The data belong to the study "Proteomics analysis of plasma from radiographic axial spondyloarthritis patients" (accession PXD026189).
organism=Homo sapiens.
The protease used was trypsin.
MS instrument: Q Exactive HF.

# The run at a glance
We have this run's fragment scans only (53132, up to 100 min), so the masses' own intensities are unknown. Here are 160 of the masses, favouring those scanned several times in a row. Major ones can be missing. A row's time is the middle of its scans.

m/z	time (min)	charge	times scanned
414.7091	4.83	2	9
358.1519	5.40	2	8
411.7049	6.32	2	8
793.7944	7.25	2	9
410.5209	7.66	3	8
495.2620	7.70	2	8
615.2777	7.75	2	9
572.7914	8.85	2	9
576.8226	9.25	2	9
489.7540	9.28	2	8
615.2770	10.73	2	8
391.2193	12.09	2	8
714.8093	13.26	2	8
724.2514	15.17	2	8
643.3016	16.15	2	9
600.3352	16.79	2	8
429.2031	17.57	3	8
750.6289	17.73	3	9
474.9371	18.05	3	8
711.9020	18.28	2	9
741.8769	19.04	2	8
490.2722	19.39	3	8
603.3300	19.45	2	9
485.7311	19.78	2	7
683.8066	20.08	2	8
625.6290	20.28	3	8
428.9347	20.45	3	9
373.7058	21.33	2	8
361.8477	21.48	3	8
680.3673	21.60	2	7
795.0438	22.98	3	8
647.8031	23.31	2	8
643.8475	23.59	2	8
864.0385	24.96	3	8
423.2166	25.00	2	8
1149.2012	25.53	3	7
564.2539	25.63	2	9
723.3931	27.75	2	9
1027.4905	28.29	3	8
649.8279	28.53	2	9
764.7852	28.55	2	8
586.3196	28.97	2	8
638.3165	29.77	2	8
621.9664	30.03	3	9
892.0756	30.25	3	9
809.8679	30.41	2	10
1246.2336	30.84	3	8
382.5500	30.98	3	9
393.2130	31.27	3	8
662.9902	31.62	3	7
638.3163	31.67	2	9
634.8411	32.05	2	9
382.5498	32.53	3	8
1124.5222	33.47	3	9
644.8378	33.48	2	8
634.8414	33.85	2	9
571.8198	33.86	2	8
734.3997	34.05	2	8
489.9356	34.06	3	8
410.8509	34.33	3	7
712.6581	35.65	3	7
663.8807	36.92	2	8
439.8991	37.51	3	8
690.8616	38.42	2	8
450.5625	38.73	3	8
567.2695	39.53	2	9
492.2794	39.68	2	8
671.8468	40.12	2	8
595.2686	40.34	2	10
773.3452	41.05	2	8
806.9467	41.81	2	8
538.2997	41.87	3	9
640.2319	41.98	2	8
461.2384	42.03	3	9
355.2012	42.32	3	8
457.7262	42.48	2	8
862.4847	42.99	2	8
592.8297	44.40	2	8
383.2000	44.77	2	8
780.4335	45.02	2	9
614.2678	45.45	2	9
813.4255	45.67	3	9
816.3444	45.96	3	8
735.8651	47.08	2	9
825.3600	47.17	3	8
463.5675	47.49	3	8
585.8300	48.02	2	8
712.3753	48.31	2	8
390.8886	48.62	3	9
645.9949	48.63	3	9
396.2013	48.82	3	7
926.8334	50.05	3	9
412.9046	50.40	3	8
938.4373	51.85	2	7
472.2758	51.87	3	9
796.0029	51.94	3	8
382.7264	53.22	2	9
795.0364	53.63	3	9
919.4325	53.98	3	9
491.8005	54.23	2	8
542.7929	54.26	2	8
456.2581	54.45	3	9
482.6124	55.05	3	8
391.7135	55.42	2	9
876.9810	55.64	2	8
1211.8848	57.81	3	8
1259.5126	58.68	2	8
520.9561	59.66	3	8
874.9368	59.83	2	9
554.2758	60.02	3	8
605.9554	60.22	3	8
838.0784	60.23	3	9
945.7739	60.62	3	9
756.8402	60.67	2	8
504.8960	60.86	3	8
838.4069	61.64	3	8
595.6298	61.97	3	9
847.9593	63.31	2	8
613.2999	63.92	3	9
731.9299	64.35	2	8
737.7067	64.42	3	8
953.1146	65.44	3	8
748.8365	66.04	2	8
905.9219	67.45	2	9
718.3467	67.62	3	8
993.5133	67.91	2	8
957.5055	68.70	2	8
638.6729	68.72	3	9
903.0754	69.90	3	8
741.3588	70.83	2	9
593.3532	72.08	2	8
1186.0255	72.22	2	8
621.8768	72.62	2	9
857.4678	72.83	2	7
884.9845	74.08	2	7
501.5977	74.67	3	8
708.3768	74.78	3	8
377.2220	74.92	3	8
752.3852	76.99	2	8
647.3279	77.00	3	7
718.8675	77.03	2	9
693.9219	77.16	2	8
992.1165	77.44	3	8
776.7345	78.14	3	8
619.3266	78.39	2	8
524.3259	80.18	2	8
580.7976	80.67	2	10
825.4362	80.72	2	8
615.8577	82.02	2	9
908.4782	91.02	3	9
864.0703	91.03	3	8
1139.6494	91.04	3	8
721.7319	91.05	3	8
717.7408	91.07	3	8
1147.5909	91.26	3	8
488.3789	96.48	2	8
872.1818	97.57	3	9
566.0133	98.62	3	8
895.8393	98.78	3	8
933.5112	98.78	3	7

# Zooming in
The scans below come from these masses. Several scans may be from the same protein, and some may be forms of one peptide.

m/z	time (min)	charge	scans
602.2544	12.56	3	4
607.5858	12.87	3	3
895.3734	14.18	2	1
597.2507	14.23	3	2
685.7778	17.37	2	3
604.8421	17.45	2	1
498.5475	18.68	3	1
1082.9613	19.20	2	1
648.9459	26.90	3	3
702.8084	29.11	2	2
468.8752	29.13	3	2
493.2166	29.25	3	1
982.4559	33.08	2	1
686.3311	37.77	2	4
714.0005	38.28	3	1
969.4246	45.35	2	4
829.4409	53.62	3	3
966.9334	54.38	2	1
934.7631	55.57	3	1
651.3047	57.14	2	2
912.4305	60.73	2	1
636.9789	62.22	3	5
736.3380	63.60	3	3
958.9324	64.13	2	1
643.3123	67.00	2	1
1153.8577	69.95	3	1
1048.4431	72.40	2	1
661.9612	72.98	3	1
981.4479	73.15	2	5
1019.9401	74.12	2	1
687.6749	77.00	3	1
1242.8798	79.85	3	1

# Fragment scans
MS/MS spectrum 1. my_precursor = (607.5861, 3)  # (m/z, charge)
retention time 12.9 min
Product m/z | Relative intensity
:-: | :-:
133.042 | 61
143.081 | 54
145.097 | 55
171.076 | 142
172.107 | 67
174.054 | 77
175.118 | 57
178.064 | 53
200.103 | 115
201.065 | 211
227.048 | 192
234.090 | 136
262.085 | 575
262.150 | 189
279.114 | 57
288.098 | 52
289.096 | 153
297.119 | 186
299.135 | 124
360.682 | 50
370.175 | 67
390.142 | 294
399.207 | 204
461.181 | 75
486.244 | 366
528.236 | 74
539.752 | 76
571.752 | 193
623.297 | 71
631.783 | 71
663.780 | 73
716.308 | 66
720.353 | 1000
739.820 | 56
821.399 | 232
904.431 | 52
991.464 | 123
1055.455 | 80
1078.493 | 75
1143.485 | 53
Peak assignments:
720.353 → y6
262.085 → b2
486.244 → y4
390.142 → b3
821.399 → y7
399.207 → y3
571.752 → y10(2+)
262.150 → y2
289.096 → internal C[+57.0215]Q
234.090 → a2
991.464 → y9-CH4SO
200.103 → internal QA
1055.455 → y9
539.752 → y10-CH4SO(2+)
461.181 → b4
1078.493 → y10-CH4SO
528.236 → y9(2+)
623.297 → y5
172.107 → internal QA-CO
716.308 → y12(2+)
133.042 → immonium C(cam)
175.118 → y1
904.431 → y8-CH4SO
360.682 → y6(2+)
Candidates:
  TC[+57.0215]QAW[+31.9898]SSM[+15.9949]TPHSHSR (confidence 90%)
Protein: Apolipoprotein(a) (LPA, P08519)

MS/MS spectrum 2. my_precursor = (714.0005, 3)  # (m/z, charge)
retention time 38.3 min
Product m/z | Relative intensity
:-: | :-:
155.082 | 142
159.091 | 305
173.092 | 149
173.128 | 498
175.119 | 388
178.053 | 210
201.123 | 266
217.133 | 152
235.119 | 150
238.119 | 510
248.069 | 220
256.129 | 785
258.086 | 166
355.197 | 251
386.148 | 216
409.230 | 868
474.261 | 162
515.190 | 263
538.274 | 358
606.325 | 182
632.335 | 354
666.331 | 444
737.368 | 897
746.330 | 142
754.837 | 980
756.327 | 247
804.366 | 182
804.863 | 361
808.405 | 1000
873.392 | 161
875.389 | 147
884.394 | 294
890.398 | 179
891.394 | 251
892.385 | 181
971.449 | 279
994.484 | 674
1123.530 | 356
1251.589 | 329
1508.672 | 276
Peak assignments:
808.405 → y7
754.837 → y12(2+)
737.368 → y6
409.230 → y3
256.129 → b3-H2O
994.484 → y8
173.128 → internal TV-CO
666.331 → y5
175.119 → y1
538.274 → y4
1123.530 → y9
1251.589 → y10
159.091 → immonium W
884.394 → y15(2+)
1508.672 → y12
201.123 → internal TV
515.190 → internal PC[+57.0215]QE
355.197 → b4-H2O
386.148 → internal PC[+57.0215]Q
235.119 → internal PH
173.092 → b2
875.389 → y15-H2O(2+)
155.082 → b2-H2O
746.330 → y12-NH3(2+)
Candidates:
  ATTVTGTPC[+57.0215]QEWAAQEPHR (confidence 99%)
Protein: Apolipoprotein(a) (LPA, P08519)

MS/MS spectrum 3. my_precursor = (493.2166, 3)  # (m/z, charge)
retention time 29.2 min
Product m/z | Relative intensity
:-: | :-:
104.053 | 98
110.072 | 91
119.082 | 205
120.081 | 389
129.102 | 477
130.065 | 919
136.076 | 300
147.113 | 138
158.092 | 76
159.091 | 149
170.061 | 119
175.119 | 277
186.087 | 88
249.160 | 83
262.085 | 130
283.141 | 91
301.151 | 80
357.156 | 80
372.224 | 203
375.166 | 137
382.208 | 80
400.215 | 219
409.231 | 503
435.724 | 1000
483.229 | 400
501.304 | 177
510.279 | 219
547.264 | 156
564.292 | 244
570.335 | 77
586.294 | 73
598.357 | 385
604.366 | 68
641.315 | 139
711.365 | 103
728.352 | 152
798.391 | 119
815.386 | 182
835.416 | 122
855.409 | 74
Peak assignments:
409.231 → y3
175.119 → y1
510.279 → y4
815.386 → y7
728.352 → y6
159.091 → immonium W
641.315 → y5
262.085 → b2
104.053 → immonium M
110.072 → immonium H
158.092 → y1-NH3
Candidates:
  TC[+57.0215]QSWSSMTPHR (confidence 99%)
Protein: Apolipoprotein(a) (LPA, P08519)

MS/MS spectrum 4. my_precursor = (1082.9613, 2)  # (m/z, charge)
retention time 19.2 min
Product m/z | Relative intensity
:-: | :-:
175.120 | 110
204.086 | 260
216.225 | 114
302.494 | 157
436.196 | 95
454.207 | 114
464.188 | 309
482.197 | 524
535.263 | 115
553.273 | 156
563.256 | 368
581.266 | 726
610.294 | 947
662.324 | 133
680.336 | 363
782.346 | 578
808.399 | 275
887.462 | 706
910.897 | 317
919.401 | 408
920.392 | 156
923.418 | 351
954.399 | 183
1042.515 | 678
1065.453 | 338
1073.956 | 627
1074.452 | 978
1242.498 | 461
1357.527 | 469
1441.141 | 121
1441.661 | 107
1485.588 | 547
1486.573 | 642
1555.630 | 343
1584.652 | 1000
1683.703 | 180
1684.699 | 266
Peak assignments:
1584.652 → y13
1074.452 → precursor-NH3(2+)
610.294 → y5
581.266 → b5
1073.956 → precursor-H2O(2+)
782.346 → y7
1485.588 → y12
482.197 → b4
1357.527 → y11
1242.498 → y10
919.401 → y8
563.256 → b5-H2O
680.336 → b6
923.418 → b8
1555.630 → b13
1065.453 → b9-H2O
910.897 → y15(2+)
464.188 → b4-H2O
808.399 → b7
1684.699 → y14 13C
954.399 → y16(2+)
1683.703 → y14
553.273 → y4
662.324 → b6-H2O
535.263 → y4-H2O
454.207 → a4
175.120 → y1
Candidates:
  EQSHVVQDC[+57.0215]YHGDGQSYR (confidence 99%)
Protein: Apolipoprotein(a) (LPA, P08519)

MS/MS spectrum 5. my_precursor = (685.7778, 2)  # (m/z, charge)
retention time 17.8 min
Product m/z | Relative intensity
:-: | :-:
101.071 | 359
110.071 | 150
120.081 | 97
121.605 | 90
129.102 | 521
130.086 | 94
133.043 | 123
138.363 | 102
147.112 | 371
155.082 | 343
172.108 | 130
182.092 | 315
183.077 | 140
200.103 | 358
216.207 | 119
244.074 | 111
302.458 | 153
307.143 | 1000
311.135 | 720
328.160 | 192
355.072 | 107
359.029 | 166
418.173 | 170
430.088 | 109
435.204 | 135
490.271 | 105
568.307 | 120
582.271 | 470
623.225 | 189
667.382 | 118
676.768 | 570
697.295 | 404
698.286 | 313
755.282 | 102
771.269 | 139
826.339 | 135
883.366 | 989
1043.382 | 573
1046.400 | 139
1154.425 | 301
Peak assignments:
307.143 → y2
883.366 → y7
311.135 → b3-NH3
1043.382 → y8
676.768 → precursor-H2O(2+)
129.102 → y1-H2O
582.271 → y4
697.295 → y5
147.112 → y1
101.071 → a1
200.103 → b2
182.092 → b2-H2O
1154.425 → y9-NH3
328.160 → b3
418.173 → y3-NH3
183.077 → b2-NH3
1046.400 → b9-H2O
771.269 → b7-H2O
435.204 → y3
826.339 → y6
172.108 → a2
133.043 → immonium C(cam)
120.081 → immonium F
130.086 → y1-NH3
Candidates:
  QAQC[+57.0215]GQ[+0.9840]DFQC[+57.0215]K (confidence 98%)
Protein: Complement component C8 alpha chain (C8A, P07357)

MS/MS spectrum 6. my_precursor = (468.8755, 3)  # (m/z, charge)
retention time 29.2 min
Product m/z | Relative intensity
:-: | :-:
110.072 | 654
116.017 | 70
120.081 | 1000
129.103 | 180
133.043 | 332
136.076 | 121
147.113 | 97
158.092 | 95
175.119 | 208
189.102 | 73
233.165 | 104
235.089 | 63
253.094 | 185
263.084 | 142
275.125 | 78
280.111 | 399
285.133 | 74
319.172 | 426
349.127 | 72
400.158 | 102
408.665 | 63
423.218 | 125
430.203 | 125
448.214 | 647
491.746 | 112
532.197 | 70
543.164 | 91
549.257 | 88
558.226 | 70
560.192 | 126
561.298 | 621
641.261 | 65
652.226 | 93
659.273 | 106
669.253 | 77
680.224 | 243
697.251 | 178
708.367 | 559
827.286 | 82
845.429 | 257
Peak assignments:
120.081 → immonium F
110.072 → immonium H
448.214 → y4
561.298 → y5
708.367 → y6
319.172 → y3
280.111 → a2
133.043 → a1
845.429 → y7
175.119 → y1
253.094 → internal DH
697.251 → b5
560.192 → b4
423.218 → y7(2+)
430.203 → y4-H2O
491.746 → y8(2+)
158.092 → y1-NH3
549.257 → y9(2+)
275.125 → internal HH
669.253 → a5
285.133 → internal HF
349.127 → b5(2+)
532.197 → a4
Candidates:
  C[+57.0215]FDHHFLEGSR (confidence 99%)
Protein: Coagulation factor XIII B chain (F13B, P05160)

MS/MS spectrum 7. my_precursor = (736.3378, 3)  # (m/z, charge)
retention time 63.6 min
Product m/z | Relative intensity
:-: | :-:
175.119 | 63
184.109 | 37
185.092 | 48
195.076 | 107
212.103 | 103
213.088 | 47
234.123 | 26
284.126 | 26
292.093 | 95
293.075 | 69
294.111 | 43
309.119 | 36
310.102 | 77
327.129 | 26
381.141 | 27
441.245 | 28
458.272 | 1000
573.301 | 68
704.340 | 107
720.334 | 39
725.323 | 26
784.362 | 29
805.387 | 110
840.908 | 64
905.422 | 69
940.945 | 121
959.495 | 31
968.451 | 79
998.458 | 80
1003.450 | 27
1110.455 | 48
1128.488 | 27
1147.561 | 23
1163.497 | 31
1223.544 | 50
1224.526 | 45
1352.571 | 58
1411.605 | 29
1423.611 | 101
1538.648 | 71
Peak assignments:
458.272 → y4
940.945 → y15(2+)
805.387 → y7
704.340 → y6
195.076 → b2-NH3
212.103 → b2
998.458 → y16(2+)
968.451 → y8
310.102 → b3-NH3
905.422 → y14(2+)
573.301 → y5
840.908 → y13(2+)
175.119 → y1
185.092 → internal PS
213.088 → internal PD
184.109 → a2
309.119 → b3-H2O
784.362 → y12(2+)
1411.605 → y11
441.245 → y4-NH3
381.141 → b4-NH3
1128.488 → y9
284.126 → internal PDA
327.129 → b3
Candidates:
  NPDAEIRPWC[+57.0215]YTMDPSVR (confidence 99%)
Protein: Apolipoprotein(a) (LPA, P08519)

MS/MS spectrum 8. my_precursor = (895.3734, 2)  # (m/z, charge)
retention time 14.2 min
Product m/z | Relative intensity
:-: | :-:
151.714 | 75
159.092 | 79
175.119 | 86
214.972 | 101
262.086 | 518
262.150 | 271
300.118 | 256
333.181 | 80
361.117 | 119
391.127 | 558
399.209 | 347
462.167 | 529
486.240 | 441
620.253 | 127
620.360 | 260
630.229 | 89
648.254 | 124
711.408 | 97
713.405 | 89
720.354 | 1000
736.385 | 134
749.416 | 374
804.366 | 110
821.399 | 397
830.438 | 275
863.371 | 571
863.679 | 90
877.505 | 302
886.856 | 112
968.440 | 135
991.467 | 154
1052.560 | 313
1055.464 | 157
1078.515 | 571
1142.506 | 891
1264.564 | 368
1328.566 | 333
Relative to scan 1, this peptide measures about 31.00 Da lighter. Recurring here: scan 1's b2, y1, y2, y3, y4, y6, y7 and y9.
Peak assignments:
720.354 → y6
1142.506 → y10
863.371 → precursor-CH4SO(2+)
391.127 → b3
462.167 → b4
262.086 → b2
486.240 → y4
821.399 → y7
399.209 → y3
1328.566 → y11
262.150 → y2
1055.464 → y9
991.467 → y9-CH4SO
968.440 → y8
620.253 → a5
648.254 → b5
361.117 → internal C[+57.0215]Q[+0.9840]A
886.856 → precursor-NH3(2+)
804.366 → y7-NH3
630.229 → b5-H2O
175.119 → y1
159.092 → immonium W
Candidates:
  TC[+57.0215]Q[+0.9840]AWSSM[+15.9949]TPHSHSR (confidence 99%)
Protein: Apolipoprotein(a) (LPA, P08519)

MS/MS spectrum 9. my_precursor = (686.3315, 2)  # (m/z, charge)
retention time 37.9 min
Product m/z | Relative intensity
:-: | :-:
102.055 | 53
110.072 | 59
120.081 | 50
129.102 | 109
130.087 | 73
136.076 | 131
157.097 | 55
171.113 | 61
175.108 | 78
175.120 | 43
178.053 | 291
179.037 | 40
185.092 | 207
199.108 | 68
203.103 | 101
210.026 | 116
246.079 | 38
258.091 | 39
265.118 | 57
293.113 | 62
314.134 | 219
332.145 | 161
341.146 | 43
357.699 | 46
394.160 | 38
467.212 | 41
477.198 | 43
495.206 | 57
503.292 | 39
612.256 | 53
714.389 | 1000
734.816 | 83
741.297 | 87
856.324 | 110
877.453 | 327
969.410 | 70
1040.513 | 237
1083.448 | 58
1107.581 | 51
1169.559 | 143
Peak assignments:
714.389 → y7
877.453 → y8
1040.513 → y9
314.134 → b3-H2O
185.092 → b2-H2O
332.145 → b3
1169.559 → y10
136.076 → immonium Y
203.103 → b2
175.108 → a2
293.113 → internal EY
171.113 → internal GL
495.206 → b4
265.118 → internal EY-CO
102.055 → immonium E
357.699 → y7(2+)
477.198 → b4-H2O
175.120 → y1
467.212 → a4
503.292 → y5
394.160 → internal TEY
Candidates:
  TTEYYPNGGLTR (confidence 99%)
Protein: Apolipoprotein(a) (LPA, P08519)
Probable co-eluting peptide: TPENFPC[+57.0215]KNLDENYC[+57.0215]R [z=3] - b2 199.108, y4 612.256, y5 741.297, y6 856.324, y7 969.410, y8 1083.448

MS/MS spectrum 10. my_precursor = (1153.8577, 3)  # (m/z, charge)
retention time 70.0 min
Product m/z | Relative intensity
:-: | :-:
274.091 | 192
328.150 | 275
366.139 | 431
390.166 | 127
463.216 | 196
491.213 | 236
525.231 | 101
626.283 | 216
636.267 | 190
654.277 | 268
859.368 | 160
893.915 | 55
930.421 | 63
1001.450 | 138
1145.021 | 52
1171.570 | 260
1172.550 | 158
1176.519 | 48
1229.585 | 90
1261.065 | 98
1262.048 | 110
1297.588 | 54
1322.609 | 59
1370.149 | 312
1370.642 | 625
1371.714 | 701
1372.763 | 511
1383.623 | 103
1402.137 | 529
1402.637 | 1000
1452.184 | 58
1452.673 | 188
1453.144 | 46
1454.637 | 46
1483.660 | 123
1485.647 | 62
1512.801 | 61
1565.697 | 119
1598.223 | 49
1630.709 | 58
Peak assignments:
1402.637 → y24(2+) 13C
1402.137 → y24(2+)
328.150 → b3
654.277 → b5
1171.570 → y10
491.213 → b4
626.283 → a5
463.216 → a4
636.267 → b5-H2O
859.368 → y6
1001.450 → y8
390.166 → internal PEY
1483.660 → y25(2+)
1383.623 → y12
1261.065 → y21(2+)
930.421 → y7
Candidates:
  TPEYYPNAGLIM[+15.9949]NYC[+57.0215]RNPDAVAAPYC[+57.0215]YTR isolated at M+3 (confidence 85%)
  something unlisted (confidence 15%)
Protein: Apolipoprotein(a) (LPA, P08519)

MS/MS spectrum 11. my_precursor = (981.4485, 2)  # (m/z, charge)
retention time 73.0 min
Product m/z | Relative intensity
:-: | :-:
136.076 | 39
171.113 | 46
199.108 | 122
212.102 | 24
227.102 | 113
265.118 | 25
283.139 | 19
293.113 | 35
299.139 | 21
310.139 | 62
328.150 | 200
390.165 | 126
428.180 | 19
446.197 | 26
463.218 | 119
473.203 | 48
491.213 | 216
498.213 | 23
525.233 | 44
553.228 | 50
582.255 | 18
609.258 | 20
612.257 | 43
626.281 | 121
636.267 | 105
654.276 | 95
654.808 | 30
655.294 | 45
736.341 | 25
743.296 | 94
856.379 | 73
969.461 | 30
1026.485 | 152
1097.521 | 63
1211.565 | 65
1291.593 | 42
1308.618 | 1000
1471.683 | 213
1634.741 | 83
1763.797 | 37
Peak assignments:
1308.618 → y11
491.213 → b4
1471.683 → y12
328.150 → b3
1026.485 → y8
390.165 → internal PEY
199.108 → b2
626.281 → a5
463.218 → a4
227.102 → internal PE
636.267 → b5-H2O
654.276 → b5
743.296 → y5
1634.741 → y13
856.379 → y6
1211.565 → y10
1097.521 → y9
310.139 → b3-H2O
553.228 → internal PEYY
473.203 → b4-H2O
171.113 → a2
612.257 → y4
1291.593 → y11-NH3
136.076 → immonium Y
1763.797 → y14
293.113 → internal EY
654.808 → y11(2+)
969.461 → y7
265.118 → internal EY-CO
736.341 → y12(2+)
212.102 → internal PN
498.213 → y3
283.139 → internal PNA
Candidates:
  TPEYYPNAGLIMNYC[+57.0215]R (confidence 99%)
Protein: Apolipoprotein(a) (LPA, P08519)

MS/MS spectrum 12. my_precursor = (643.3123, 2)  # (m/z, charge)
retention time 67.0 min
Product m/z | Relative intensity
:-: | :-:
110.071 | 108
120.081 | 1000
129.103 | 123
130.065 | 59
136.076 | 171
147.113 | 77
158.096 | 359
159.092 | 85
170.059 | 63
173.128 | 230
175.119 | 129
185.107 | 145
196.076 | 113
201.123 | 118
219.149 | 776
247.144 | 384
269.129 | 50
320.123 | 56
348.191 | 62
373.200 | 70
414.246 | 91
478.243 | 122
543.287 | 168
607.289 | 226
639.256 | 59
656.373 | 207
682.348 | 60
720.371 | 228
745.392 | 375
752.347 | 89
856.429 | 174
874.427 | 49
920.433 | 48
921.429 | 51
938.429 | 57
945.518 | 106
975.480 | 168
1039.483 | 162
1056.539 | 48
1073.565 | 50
Peak assignments:
120.081 → immonium F
219.149 → a2
247.144 → b2
173.128 → internal VT-CO
1039.483 → y8
175.119 → y1
201.123 → internal VT
752.347 → y6
159.092 → immonium W
348.191 → b3
639.256 → y5
938.429 → y7
874.427 → y7-CH4SO
Candidates:
  FVTWIEGM[+15.9949]MR (confidence 50%)
  FVTWIEGMM[+15.9949]R (confidence 40%)
Protein: Apolipoprotein(a) (LPA, P08519)

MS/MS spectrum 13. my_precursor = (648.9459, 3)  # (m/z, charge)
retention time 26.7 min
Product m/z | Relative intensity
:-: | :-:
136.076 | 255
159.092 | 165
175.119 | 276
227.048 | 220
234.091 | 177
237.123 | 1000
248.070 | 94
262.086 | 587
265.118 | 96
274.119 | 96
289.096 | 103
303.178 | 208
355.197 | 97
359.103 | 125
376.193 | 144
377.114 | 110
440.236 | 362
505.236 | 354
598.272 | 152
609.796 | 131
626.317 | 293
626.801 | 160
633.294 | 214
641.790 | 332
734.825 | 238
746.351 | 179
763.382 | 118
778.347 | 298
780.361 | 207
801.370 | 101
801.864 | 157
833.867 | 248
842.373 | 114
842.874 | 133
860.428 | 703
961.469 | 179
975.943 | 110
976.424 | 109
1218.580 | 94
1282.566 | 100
Peak assignments:
860.428 → y6
262.086 → b2
440.236 → y3
641.790 → y10(2+)
778.347 → y12(2+)
626.317 → y4
175.119 → y1
833.867 → y13-NH3(2+)
734.825 → y11(2+)
303.178 → y2
746.351 → y5-NH3
961.469 → y7
234.091 → a2
159.092 → immonium W
598.272 → y9(2+)
842.874 → y13(2+) 13C
763.382 → y5
842.373 → y13(2+)
289.096 → internal C[+57.0215]Q
1282.566 → y10
274.119 → internal SW
1218.580 → y10-CH4SO
Candidates:
  TC[+57.0215]QSWSSM[+15.9949]TPHWHQR (confidence 99%)
Protein: Apolipoprotein(a) (LPA, P08519)

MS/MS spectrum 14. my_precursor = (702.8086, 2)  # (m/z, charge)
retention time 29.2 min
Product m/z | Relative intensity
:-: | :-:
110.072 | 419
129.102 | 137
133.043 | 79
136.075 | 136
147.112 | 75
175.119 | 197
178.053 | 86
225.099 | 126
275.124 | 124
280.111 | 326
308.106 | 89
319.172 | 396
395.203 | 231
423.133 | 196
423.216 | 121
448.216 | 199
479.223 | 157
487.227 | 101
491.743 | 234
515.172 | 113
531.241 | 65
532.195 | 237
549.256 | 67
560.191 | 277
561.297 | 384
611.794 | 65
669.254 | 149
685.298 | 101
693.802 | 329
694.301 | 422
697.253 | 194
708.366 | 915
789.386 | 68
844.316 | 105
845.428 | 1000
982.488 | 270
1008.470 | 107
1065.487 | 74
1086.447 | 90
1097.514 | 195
Same neutral mass as scan 6, at another charge and at about the same time. Recurring here: scan 6's y3, y4, y5, y6, y7, y7(2+), y8(2+) and y9(2+).
Peak assignments:
845.428 → y7
708.366 → y6
694.301 → precursor-NH3(2+)
110.072 → immonium H
319.172 → y3
561.297 → y5
693.802 → precursor-H2O(2+)
280.111 → a2
560.191 → b4
982.488 → y8
532.195 → a4
491.743 → y8(2+)
448.216 → y4
175.119 → y1
423.133 → b3
1097.514 → y9
697.253 → b5
669.254 → a5
275.124 → internal HH
423.216 → y7(2+)
844.316 → b6
1086.447 → b8
308.106 → b2
133.043 → a1
549.256 → y9(2+)
Candidates:
  C[+57.0215]FDHHFLEGSR (confidence 99%)
Protein: Coagulation factor XIII B chain (F13B, P05160)

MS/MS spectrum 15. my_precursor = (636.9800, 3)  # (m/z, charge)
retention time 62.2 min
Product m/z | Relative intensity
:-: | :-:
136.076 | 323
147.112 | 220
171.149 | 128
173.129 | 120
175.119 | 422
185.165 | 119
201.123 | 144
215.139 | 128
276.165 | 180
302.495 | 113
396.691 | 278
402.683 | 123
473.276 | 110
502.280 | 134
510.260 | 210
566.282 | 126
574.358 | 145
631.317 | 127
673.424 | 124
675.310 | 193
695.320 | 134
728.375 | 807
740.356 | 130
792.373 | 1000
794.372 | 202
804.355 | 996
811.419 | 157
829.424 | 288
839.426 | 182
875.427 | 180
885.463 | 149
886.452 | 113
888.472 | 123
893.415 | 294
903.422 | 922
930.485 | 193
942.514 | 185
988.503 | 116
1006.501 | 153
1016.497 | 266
Peak assignments:
792.373 → y6
804.355 → b6
903.422 → b7
728.375 → y6-CH4SO
175.119 → y1
893.415 → y7
829.424 → y7-CH4SO
396.691 → y6(2+)
1016.497 → b8
675.310 → b5
839.426 → b7-CH4SO
875.427 → a7
1006.501 → y8
502.280 → y4-CH4SO
695.320 → y5
740.356 → b6-CH4SO
215.139 → internal LT
566.282 → y4
402.683 → b6(2+)
988.503 → y8-H2O
Candidates:
  M[+15.9949]REIEEVLTPEMLM[+15.9949]R (confidence 65%)
  M[+15.9949]REIEEVLTPEM[+15.9949]LMR (confidence 35%)
Protein: Kallistatin (SERPINA4, P29622)

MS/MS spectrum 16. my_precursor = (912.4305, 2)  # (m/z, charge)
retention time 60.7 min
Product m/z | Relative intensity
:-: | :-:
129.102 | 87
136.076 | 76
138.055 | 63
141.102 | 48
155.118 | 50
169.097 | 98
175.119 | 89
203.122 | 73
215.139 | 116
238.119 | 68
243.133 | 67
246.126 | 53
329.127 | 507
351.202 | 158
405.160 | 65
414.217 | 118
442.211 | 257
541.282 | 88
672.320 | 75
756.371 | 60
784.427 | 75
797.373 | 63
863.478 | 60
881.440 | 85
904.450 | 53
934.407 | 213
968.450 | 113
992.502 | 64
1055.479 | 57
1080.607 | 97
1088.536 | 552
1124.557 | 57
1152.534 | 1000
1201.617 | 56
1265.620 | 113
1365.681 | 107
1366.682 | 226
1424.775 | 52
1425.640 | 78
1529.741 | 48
Peak assignments:
1152.534 → y10
1088.536 → y10-CH4SO
329.127 → internal PAC[+57.0215]
442.211 → internal PAC[+57.0215]L
968.450 → y8
1265.620 → y11
175.119 → y1
1425.640 → y12
136.076 → immonium Y
672.320 → b6
203.122 → a2
797.373 → y14(2+)
756.371 → y6
1055.479 → y9
1201.617 → y11-CH4SO
904.450 → y8-CH4SO
1529.741 → y14-CH4SO
Candidates:
  VMPAC[+57.0215]LPSPDYM[+15.9949]VTAR (confidence 99%)
Protein: Apolipoprotein(a) (LPA, P08519)

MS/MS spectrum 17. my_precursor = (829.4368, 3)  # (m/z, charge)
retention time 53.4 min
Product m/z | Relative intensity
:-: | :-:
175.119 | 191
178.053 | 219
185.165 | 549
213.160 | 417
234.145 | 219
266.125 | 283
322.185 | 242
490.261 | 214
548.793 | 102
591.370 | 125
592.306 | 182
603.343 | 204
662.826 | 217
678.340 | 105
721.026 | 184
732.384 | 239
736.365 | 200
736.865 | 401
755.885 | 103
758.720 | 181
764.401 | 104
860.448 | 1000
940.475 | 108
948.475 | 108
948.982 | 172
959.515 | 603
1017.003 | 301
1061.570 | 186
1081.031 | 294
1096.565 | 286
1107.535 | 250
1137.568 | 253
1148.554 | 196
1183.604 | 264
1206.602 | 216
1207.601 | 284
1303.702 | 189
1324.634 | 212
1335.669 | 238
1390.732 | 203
Peak assignments:
860.448 → y7
959.515 → y8
185.165 → a2
213.160 → b2
1017.003 → y17(2+)
1081.031 → y19(2+)
1096.565 → y9
266.125 → internal HQ
1183.604 → y10
1137.568 → y20(2+)
732.384 → y6
490.261 → y4
603.343 → y5
1390.732 → b13
175.119 → y1
1303.702 → b12
1061.570 → b10
721.026 → y19(3+)
592.306 → y10(2+)
758.720 → y20(3+)
948.982 → y16(2+) 13C
948.475 → y16(2+)
764.401 → b14(2+)
755.885 → b14-NH3(2+)
548.793 → y9(2+)
Candidates:
  VILGAHQEVNLESHVQEIEVSR (confidence 99%)
Protein: Apolipoprotein(a) (LPA, P08519)

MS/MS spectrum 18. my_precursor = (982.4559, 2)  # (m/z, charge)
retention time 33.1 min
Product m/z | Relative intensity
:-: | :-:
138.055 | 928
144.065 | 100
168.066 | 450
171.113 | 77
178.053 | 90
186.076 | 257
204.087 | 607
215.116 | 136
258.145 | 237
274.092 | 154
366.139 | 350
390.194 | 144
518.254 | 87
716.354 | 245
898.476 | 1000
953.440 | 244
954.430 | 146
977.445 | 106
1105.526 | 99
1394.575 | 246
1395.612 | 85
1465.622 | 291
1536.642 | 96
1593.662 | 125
Peak assignments:
1465.622 → y14
1394.575 → y13
258.145 → b3
390.194 → y4
1593.662 → y16
977.445 → y10
1105.526 → y11
1536.642 → y15
518.254 → y6
171.113 → b2
Candidates:
  LGSLGAAC[+57.0215]EQTQTEGAKADG (confidence 99%)
Protein: Complement component C8 alpha chain (C8A, P07357)

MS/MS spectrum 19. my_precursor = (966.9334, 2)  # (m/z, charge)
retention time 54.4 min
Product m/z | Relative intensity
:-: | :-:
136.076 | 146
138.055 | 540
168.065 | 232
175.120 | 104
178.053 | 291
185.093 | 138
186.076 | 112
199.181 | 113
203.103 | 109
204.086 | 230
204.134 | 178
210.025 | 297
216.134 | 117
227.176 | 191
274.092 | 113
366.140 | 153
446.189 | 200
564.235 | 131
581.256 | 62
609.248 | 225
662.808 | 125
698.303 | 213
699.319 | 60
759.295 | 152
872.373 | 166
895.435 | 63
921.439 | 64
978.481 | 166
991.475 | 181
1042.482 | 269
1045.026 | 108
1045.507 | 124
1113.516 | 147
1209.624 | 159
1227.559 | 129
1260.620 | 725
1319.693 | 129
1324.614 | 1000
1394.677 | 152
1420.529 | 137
Peak assignments:
1324.614 → y11
1260.620 → y11-CH4SO
1042.482 → y8
609.248 → b5
446.189 → b4
872.373 → y6
978.481 → y8-CH4SO
759.295 → y5
1113.516 → y9
136.076 → immonium Y
185.093 → b2-H2O
1227.559 → y10
662.808 → y11(2+)
203.103 → b2
175.120 → y1
581.256 → a5
Candidates:
  TTENYPNAGLIM[+15.9949]NYC[+57.0215]R (confidence 99%)
Protein: Apolipoprotein(a) (LPA, P08519)

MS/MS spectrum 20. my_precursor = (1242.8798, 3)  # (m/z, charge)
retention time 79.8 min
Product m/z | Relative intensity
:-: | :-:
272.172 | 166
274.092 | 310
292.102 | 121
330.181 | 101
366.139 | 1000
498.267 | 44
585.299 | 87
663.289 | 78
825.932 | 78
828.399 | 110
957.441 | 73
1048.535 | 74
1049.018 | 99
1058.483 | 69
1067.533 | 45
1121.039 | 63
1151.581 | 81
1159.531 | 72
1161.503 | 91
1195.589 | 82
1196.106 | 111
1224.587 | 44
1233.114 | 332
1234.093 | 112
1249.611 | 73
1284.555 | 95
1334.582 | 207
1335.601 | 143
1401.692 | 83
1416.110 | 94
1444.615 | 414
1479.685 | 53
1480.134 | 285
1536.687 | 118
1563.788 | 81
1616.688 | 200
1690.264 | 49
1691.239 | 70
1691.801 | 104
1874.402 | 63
Peak assignments:
1444.615 → y25(2+)
1480.134 → y26(2+)
1334.582 → y23(2+)
1616.688 → y28(2+)
272.172 → y2
1536.687 → y27(2+)
828.399 → y7
330.181 → b3-H2O
1284.555 → b22(2+)
1416.110 → y24(2+)
585.299 → y5
957.441 → y8
1159.531 → y10
1058.483 → y9
498.267 → y4
Candidates:
  LSFFC[+57.0215]LAGYTTESGRQEEQ[+0.9840]TTC[+57.0215]TTEGWSPEPR (confidence 20%)
  LSFFC[+57.0215]LAGYTTESGRQ[+0.9840]EEQTTC[+57.0215]TTEGWSPEPR (confidence 20%)
  something unlisted (confidence 60%)
Protein: Coagulation factor XIII B chain (F13B, P05160), if the peptide is right

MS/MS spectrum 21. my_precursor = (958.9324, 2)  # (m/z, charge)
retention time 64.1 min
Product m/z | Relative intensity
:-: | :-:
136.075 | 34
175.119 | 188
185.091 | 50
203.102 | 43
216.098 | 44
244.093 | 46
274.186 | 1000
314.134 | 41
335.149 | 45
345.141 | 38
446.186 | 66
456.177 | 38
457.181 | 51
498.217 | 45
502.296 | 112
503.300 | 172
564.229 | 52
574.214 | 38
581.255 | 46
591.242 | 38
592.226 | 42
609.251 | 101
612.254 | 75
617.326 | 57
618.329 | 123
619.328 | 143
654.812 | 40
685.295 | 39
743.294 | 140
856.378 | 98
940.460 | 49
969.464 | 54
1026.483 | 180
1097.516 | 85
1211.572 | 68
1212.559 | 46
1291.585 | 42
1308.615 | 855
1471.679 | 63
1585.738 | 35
Relative to scan 19, the neutral mass is about 16.00 Da lighter. Shared peaks include that scan's b2, b4, b5 and y1. Shifted by that mass: that scan's y5 to 743.294, y6 to 856.378, y8 to 1026.483, y9 to 1097.516, y10 to 1211.572.
Peak assignments:
1308.615 → y11
175.119 → y1
1026.483 → y8
743.294 → y5
609.251 → b5
856.378 → y6
1097.516 → y9
612.254 → y4
1211.572 → y10
446.186 → b4
1471.679 → y12
969.464 → y7
185.091 → b2-H2O
581.255 → a5
244.093 → internal EN
498.217 → y3
335.149 → y2
216.098 → internal EN-CO
203.102 → b2
1291.585 → y11-NH3
592.226 → b5-NH3
314.134 → b3-H2O
654.812 → y11(2+)
591.242 → b5-H2O
345.141 → internal TEN
136.075 → immonium Y
Candidates:
  TTENYPNAGLIMNYC[+57.0215]R (confidence 99%)
Protein: Apolipoprotein(a) (LPA, P08519)

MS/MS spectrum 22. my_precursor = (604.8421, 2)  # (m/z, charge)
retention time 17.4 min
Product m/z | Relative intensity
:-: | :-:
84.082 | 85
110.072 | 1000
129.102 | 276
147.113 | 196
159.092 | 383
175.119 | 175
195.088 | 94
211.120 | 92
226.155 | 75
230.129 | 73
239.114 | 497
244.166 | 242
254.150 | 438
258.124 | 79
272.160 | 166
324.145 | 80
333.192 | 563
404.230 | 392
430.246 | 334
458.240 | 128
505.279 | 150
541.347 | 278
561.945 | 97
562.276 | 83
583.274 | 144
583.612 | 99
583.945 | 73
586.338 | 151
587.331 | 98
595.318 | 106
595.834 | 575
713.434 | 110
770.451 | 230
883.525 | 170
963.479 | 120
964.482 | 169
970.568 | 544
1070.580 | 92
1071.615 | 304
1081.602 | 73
Peak assignments:
110.072 → immonium H
595.834 → precursor-H2O(2+)
970.568 → y9
239.114 → b2
1071.615 → y10
770.451 → y7
175.119 → y1
713.434 → y6
211.120 → a2
84.082 → immonium K-NH3
Candidates:
  HTSLGPLEAKR (confidence 99%)
Protein: Complement component C8 alpha chain (C8A, P07357)

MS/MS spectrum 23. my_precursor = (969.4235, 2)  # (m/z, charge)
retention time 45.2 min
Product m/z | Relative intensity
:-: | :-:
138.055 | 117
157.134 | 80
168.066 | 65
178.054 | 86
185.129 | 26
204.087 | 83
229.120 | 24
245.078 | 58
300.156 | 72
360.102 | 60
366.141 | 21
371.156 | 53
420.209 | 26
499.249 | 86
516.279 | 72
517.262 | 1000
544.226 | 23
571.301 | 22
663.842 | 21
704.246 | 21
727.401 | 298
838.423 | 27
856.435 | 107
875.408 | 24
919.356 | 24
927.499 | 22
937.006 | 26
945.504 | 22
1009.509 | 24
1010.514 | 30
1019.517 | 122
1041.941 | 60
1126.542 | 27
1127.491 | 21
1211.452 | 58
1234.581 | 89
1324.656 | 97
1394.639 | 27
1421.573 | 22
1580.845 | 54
Peak assignments:
517.262 → y5
727.401 → y7
1019.517 → y9
856.435 → y8
1234.581 → y11
499.249 → y5-H2O
157.134 → a2
300.156 → b3
360.102 → internal DED
1211.452 → b10
245.078 → internal DE
371.156 → internal PGSQ[+0.9840]
838.423 → y8-H2O
1394.639 → y12
420.209 → y4
185.129 → b2
919.356 → b8
229.120 → internal ID
544.226 → b5
1421.573 → b12
704.246 → b6
Candidates:
  AIDEDC[+57.0215]SQYEPIPGSQ[+0.9840]K (confidence 95%)
Protein: Complement component C8 alpha chain (C8A, P07357)

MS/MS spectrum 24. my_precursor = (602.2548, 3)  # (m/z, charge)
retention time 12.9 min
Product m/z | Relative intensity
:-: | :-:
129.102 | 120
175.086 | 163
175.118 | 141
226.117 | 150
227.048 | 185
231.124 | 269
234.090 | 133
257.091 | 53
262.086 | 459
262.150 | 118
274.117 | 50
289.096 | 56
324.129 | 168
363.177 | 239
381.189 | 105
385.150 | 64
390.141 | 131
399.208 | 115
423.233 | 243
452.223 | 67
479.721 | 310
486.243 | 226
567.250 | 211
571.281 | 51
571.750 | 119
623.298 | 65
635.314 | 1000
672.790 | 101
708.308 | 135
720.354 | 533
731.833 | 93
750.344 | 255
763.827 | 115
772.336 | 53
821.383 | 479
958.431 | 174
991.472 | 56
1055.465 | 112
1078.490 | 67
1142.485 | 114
Against scan 8, the neutral mass is about 15.01 Da heavier. Recurring here: scan 8's b2, y1, y2, y3, y4, y6, y9 and y10.
Peak assignments:
720.354 → y6
262.086 → b2
486.243 → y4
175.118 → y1
708.308 → y12(2+)
234.090 → a2
390.141 → b3
571.750 → y10(2+)
262.150 → y2
763.827 → y13-NH3(2+)
399.208 → y3
1142.485 → y10
1055.465 → y9
672.790 → y11(2+)
623.298 → y5
991.472 → y9-CH4SO
772.336 → y13(2+)
Candidates:
  TC[+57.0215]QAW[+15.9949]SSM[+15.9949]TPHSHSR (confidence 90%)
Protein: Apolipoprotein(a) (LPA, P08519)

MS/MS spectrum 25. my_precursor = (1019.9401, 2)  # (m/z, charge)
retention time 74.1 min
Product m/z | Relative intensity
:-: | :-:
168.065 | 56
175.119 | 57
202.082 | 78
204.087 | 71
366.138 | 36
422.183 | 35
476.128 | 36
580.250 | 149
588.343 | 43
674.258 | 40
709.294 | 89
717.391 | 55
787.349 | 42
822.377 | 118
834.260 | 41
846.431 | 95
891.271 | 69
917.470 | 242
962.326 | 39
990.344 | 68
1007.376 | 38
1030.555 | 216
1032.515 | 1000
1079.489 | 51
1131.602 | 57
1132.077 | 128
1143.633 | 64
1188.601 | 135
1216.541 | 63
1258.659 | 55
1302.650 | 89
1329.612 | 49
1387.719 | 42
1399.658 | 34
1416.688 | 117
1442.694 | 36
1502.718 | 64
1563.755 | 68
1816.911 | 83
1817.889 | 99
Peak assignments: no ion series assigned
Candidates: unassigned

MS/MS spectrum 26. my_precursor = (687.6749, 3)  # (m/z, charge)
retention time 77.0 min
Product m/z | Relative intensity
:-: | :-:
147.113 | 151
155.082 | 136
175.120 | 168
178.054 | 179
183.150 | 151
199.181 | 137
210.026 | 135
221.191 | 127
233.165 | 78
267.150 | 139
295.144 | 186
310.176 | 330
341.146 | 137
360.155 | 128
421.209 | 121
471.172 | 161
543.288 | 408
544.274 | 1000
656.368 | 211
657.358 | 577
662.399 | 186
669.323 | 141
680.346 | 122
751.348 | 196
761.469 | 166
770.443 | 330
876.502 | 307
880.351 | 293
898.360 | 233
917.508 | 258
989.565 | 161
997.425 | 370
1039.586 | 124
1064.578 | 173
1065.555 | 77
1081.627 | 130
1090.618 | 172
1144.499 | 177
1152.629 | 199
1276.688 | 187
Peak assignments:
544.274 → y5
657.358 → y6
997.425 → b9
770.443 → y7
880.351 → b8-H2O
917.508 → y8
898.360 → b8
295.144 → internal FF
1144.499 → b10
1064.578 → y9
147.113 → y1
267.150 → internal FF-CO
341.146 → internal PNQ[+0.9840]
Candidates:
  M[+15.9949]DYKGDATVFFILPNQ[+0.9840]GK (confidence 50%)
  M[+15.9949]DYKGDATVFFILPN[+0.9840]QGK (confidence 35%)
  something unlisted (confidence 15%)
Protein: Kallistatin (SERPINA4, P29622)

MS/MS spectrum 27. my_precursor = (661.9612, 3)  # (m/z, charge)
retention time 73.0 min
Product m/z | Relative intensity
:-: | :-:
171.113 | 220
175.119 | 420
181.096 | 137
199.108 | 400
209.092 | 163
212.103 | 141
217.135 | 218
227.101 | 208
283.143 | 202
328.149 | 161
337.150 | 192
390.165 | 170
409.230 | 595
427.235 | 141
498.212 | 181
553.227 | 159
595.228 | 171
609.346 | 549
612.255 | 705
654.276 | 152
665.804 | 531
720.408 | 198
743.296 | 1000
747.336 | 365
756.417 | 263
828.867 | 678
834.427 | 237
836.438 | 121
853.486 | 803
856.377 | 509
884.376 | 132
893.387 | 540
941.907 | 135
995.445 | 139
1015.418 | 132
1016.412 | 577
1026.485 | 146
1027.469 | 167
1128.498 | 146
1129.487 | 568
Peak assignments: no ion series assigned
Candidates: no peptide assigned

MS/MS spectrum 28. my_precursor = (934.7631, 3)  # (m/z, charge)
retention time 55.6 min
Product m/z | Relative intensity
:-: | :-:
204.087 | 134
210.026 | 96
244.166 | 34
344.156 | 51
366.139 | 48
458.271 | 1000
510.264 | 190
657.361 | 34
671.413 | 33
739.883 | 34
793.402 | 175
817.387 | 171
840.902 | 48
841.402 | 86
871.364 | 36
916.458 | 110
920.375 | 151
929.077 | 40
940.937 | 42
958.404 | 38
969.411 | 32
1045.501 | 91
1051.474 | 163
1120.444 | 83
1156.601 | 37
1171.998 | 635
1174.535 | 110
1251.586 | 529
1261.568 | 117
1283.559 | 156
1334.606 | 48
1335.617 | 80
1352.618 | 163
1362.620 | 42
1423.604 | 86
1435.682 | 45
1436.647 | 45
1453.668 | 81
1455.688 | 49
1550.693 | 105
Peak assignments:
458.271 → y4
1171.998 → b18(2+)
920.375 → b7
1550.693 → y12-NH3
841.402 → y13(2+) 13C
1120.444 → b9
344.156 → y6-NH3(2+)
1334.606 → y21-H2O(2+)
840.902 → y13(2+)
940.937 → y15(2+)
Candidates:
  NYC[+57.0215]RNPDAEIRPWC[+57.0215]YTMDPSVR isolated at M+2 (confidence 60%)
  something unlisted (confidence 40%)
Protein: Apolipoprotein(a) (LPA, P08519), if the peptide is right

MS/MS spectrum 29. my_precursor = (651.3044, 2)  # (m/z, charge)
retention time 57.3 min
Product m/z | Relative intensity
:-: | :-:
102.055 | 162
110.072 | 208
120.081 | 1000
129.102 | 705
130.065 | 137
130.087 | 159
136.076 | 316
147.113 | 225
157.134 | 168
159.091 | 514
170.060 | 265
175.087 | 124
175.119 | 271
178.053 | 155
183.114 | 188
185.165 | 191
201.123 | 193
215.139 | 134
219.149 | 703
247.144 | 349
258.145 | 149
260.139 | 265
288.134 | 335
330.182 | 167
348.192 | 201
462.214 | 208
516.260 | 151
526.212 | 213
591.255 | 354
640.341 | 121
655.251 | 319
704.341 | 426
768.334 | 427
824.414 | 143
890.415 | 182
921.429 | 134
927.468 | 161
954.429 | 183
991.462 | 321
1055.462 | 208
Peak assignments:
120.081 → immonium F
219.149 → a2
159.091 → immonium W
768.334 → y6
704.341 → y6-CH4SO
591.255 → y5-CH4SO
247.144 → b2
288.134 → internal TW
991.462 → y8-CH4SO
655.251 → y5
175.119 → y1
260.139 → internal TW-CO
526.212 → y4
1055.462 → y8
462.214 → y4-CH4SO
348.192 → b3
201.123 → internal VT
183.114 → internal VT-H2O
890.415 → y7-CH4SO
330.182 → b3-H2O
102.055 → immonium E
516.260 → b4-H2O
Candidates:
  FVTWIEGM[+15.9949]M[+15.9949]R (confidence 99%)
Protein: Apolipoprotein(a) (LPA, P08519)

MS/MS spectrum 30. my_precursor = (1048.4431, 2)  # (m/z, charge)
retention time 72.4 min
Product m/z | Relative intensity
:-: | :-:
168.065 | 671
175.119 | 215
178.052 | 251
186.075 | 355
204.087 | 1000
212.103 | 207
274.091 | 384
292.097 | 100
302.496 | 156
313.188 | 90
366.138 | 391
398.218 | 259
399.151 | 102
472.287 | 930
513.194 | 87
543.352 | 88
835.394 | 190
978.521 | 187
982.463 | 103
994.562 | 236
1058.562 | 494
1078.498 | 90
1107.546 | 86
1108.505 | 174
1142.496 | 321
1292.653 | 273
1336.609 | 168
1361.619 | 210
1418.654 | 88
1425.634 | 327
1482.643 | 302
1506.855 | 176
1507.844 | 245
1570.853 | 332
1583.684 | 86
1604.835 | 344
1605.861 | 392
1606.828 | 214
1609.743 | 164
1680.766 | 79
Peak assignments:
472.287 → y4
1425.634 → y11
1142.496 → y9
1482.643 → y12
175.119 → y1
212.103 → b2
835.394 → y7
982.463 → y8
399.151 → internal PDAD
1078.498 → y9-CH4SO
1418.654 → y12-CH4SO
513.194 → b5
1583.684 → y13
Candidates:
  NPDADTGPWC[+57.0215]FTM[+15.9949]DPSIR (confidence 99%)
Protein: Apolipoprotein(a) (LPA, P08519)

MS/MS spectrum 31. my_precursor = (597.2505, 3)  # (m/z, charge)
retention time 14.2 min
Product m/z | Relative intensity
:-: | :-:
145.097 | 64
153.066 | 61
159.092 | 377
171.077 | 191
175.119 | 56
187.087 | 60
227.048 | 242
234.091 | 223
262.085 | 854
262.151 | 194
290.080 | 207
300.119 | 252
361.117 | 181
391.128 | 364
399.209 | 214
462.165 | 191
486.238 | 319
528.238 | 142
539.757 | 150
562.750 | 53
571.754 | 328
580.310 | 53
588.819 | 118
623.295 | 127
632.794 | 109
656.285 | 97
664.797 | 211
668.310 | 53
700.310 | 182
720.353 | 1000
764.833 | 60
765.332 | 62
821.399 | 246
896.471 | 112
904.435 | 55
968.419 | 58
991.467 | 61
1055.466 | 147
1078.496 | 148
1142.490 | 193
Same neutral mass as scan 8, at another charge and at about the same time. The peaks in common include that scan's y1, y2, y3, y4, y6, y7, y9 and y10.
Peak assignments:
720.353 → y6
262.085 → b2
159.092 → immonium W
391.128 → b3
571.754 → y10(2+)
486.238 → y4
821.399 → y7
234.091 → a2
399.209 → y3
664.797 → y11(2+)
290.080 → internal C[+57.0215]Q[+0.9840]
262.151 → y2
1142.490 → y10
462.165 → b4
700.310 → y12(2+)
361.117 → internal C[+57.0215]Q[+0.9840]A
539.757 → y10-CH4SO(2+)
1078.496 → y10-CH4SO
1055.466 → y9
528.238 → y9(2+)
623.295 → y5
632.794 → y11-CH4SO(2+)
656.285 → y11-NH3(2+)
765.332 → y13(2+) 13C
991.467 → y9-CH4SO
764.833 → y13(2+)
175.119 → y1
904.435 → y8-CH4SO
668.310 → y12-CH4SO(2+)
562.750 → y10-H2O(2+)
Candidates:
  TC[+57.0215]Q[+0.9840]AWSSM[+15.9949]TPHSHSR (confidence 99%)
Protein: Apolipoprotein(a) (LPA, P08519)

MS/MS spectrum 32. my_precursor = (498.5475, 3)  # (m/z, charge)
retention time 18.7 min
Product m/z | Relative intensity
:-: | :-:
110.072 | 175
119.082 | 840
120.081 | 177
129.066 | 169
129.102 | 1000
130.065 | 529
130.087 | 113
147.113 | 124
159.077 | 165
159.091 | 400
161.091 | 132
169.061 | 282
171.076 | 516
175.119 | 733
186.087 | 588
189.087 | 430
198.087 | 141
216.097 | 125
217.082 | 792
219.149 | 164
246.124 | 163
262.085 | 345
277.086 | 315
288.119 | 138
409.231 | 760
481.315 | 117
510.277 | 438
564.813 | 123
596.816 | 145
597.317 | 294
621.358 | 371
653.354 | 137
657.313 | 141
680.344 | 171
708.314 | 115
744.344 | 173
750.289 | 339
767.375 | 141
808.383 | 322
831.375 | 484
Relative to scan 3, this peptide measures about 15.99 Da heavier. Shared peaks include scan 3's b2, y1, y3 and y4. Shifted by that mass: that scan's y5 to 657.313, y6 to 744.344, y7 to 831.375.
Peak assignments:
409.231 → y3
175.119 → y1
831.375 → y7
510.277 → y4
159.091 → immonium W
262.085 → b2
750.289 → b6
110.072 → immonium H
744.344 → y6
680.344 → y6-CH4SO
767.375 → y7-CH4SO
657.313 → y5
Candidates:
  TC[+57.0215]QSWSSM[+15.9949]TPHR (confidence 99%)
Protein: Apolipoprotein(a) (LPA, P08519)

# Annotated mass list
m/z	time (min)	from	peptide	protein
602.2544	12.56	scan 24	TC[+57.0215]QAW[+15.9949]SSM[+15.9949]TPHSHSR	LPA
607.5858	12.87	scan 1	TC[+57.0215]QAW[+31.9898]SSM[+15.9949]TPHSHSR	LPA
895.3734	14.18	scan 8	TC[+57.0215]Q[+0.9840]AWSSM[+15.9949]TPHSHSR	LPA
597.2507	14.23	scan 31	TC[+57.0215]Q[+0.9840]AWSSM[+15.9949]TPHSHSR	LPA
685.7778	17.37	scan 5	QAQC[+57.0215]GQ[+0.9840]DFQC[+57.0215]K	C8A
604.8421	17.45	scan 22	HTSLGPLEAKR	C8A
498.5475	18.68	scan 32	TC[+57.0215]QSWSSM[+15.9949]TPHR	LPA
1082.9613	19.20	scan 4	EQSHVVQDC[+57.0215]YHGDGQSYR	LPA
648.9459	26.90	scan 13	TC[+57.0215]QSWSSM[+15.9949]TPHWHQR	LPA
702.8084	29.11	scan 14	C[+57.0215]FDHHFLEGSR	F13B
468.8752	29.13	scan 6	C[+57.0215]FDHHFLEGSR	F13B
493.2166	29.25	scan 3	TC[+57.0215]QSWSSMTPHR	LPA
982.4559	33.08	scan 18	LGSLGAAC[+57.0215]EQTQTEGAKADG	C8A
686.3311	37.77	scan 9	TTEYYPNGGLTR	LPA
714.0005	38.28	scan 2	ATTVTGTPC[+57.0215]QEWAAQEPHR	LPA
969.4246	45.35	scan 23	AIDEDC[+57.0215]SQYEPIPGSQ[+0.9840]K	C8A
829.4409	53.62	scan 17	VILGAHQEVNLESHVQEIEVSR	LPA
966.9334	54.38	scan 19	TTENYPNAGLIM[+15.9949]NYC[+57.0215]R	LPA
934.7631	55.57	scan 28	NYC[+57.0215]RNPDAEIRPWC[+57.0215]YTMDPSVR isolated at M+2 (uncertain)	LPA, if the peptide is right
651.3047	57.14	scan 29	FVTWIEGM[+15.9949]M[+15.9949]R	LPA
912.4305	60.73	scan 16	VMPAC[+57.0215]LPSPDYM[+15.9949]VTAR	LPA
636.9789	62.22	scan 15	M[+15.9949]REIEEVLTPEMLM[+15.9949]R (site uncertain)	SERPINA4
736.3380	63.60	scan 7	NPDAEIRPWC[+57.0215]YTMDPSVR	LPA
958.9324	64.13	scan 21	TTENYPNAGLIMNYC[+57.0215]R	LPA
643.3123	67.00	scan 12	FVTWIEGM[+15.9949]MR (site uncertain)	LPA
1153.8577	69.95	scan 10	TPEYYPNAGLIM[+15.9949]NYC[+57.0215]RNPDAVAAPYC[+57.0215]YTR isolated at M+3	LPA
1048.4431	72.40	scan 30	NPDADTGPWC[+57.0215]FTM[+15.9949]DPSIR	LPA
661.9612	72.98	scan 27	unassigned	-
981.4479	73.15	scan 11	TPEYYPNAGLIMNYC[+57.0215]R	LPA
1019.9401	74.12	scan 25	unassigned	-
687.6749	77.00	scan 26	M[+15.9949]DYKGDATVFFILPNQ[+0.9840]GK (site uncertain)	SERPINA4
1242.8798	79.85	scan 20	LSFFC[+57.0215]LAGYTTESGRQEEQ[+0.9840]TTC[+57.0215]TTEGWSPEPR (only a guess)	F13B, if the peptide is right

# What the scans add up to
- Scans 1, 2, 3, 4, 7, 8, 9, 10, 11, 12, 13, 16, 17, 19, 21, 24, 29, 30, 31 and 32: 14 peptides of Apolipoprotein(a) (LPA, P08519). These scans cover residues 20-37, 63-78, 162-205, 1105-1122, 1188-1214, 1636-1647, 1667-1684, 1733-1751, 1874-1895, 1920-1935 and 2029-2038 of its 2040 residues. Scan 28 may belong here too.
- Scans 5, 18, 22 and 23: 4 peptides of Complement component C8 alpha chain (C8A, P07357). These scans cover residues 93-103, 135-151, 470-480 and 521-540 of its 584 residues.
- Scans 15 and 26: 2 peptides of Kallistatin (SERPINA4, P29622). These scans cover residues 268-300 of its 427 residues.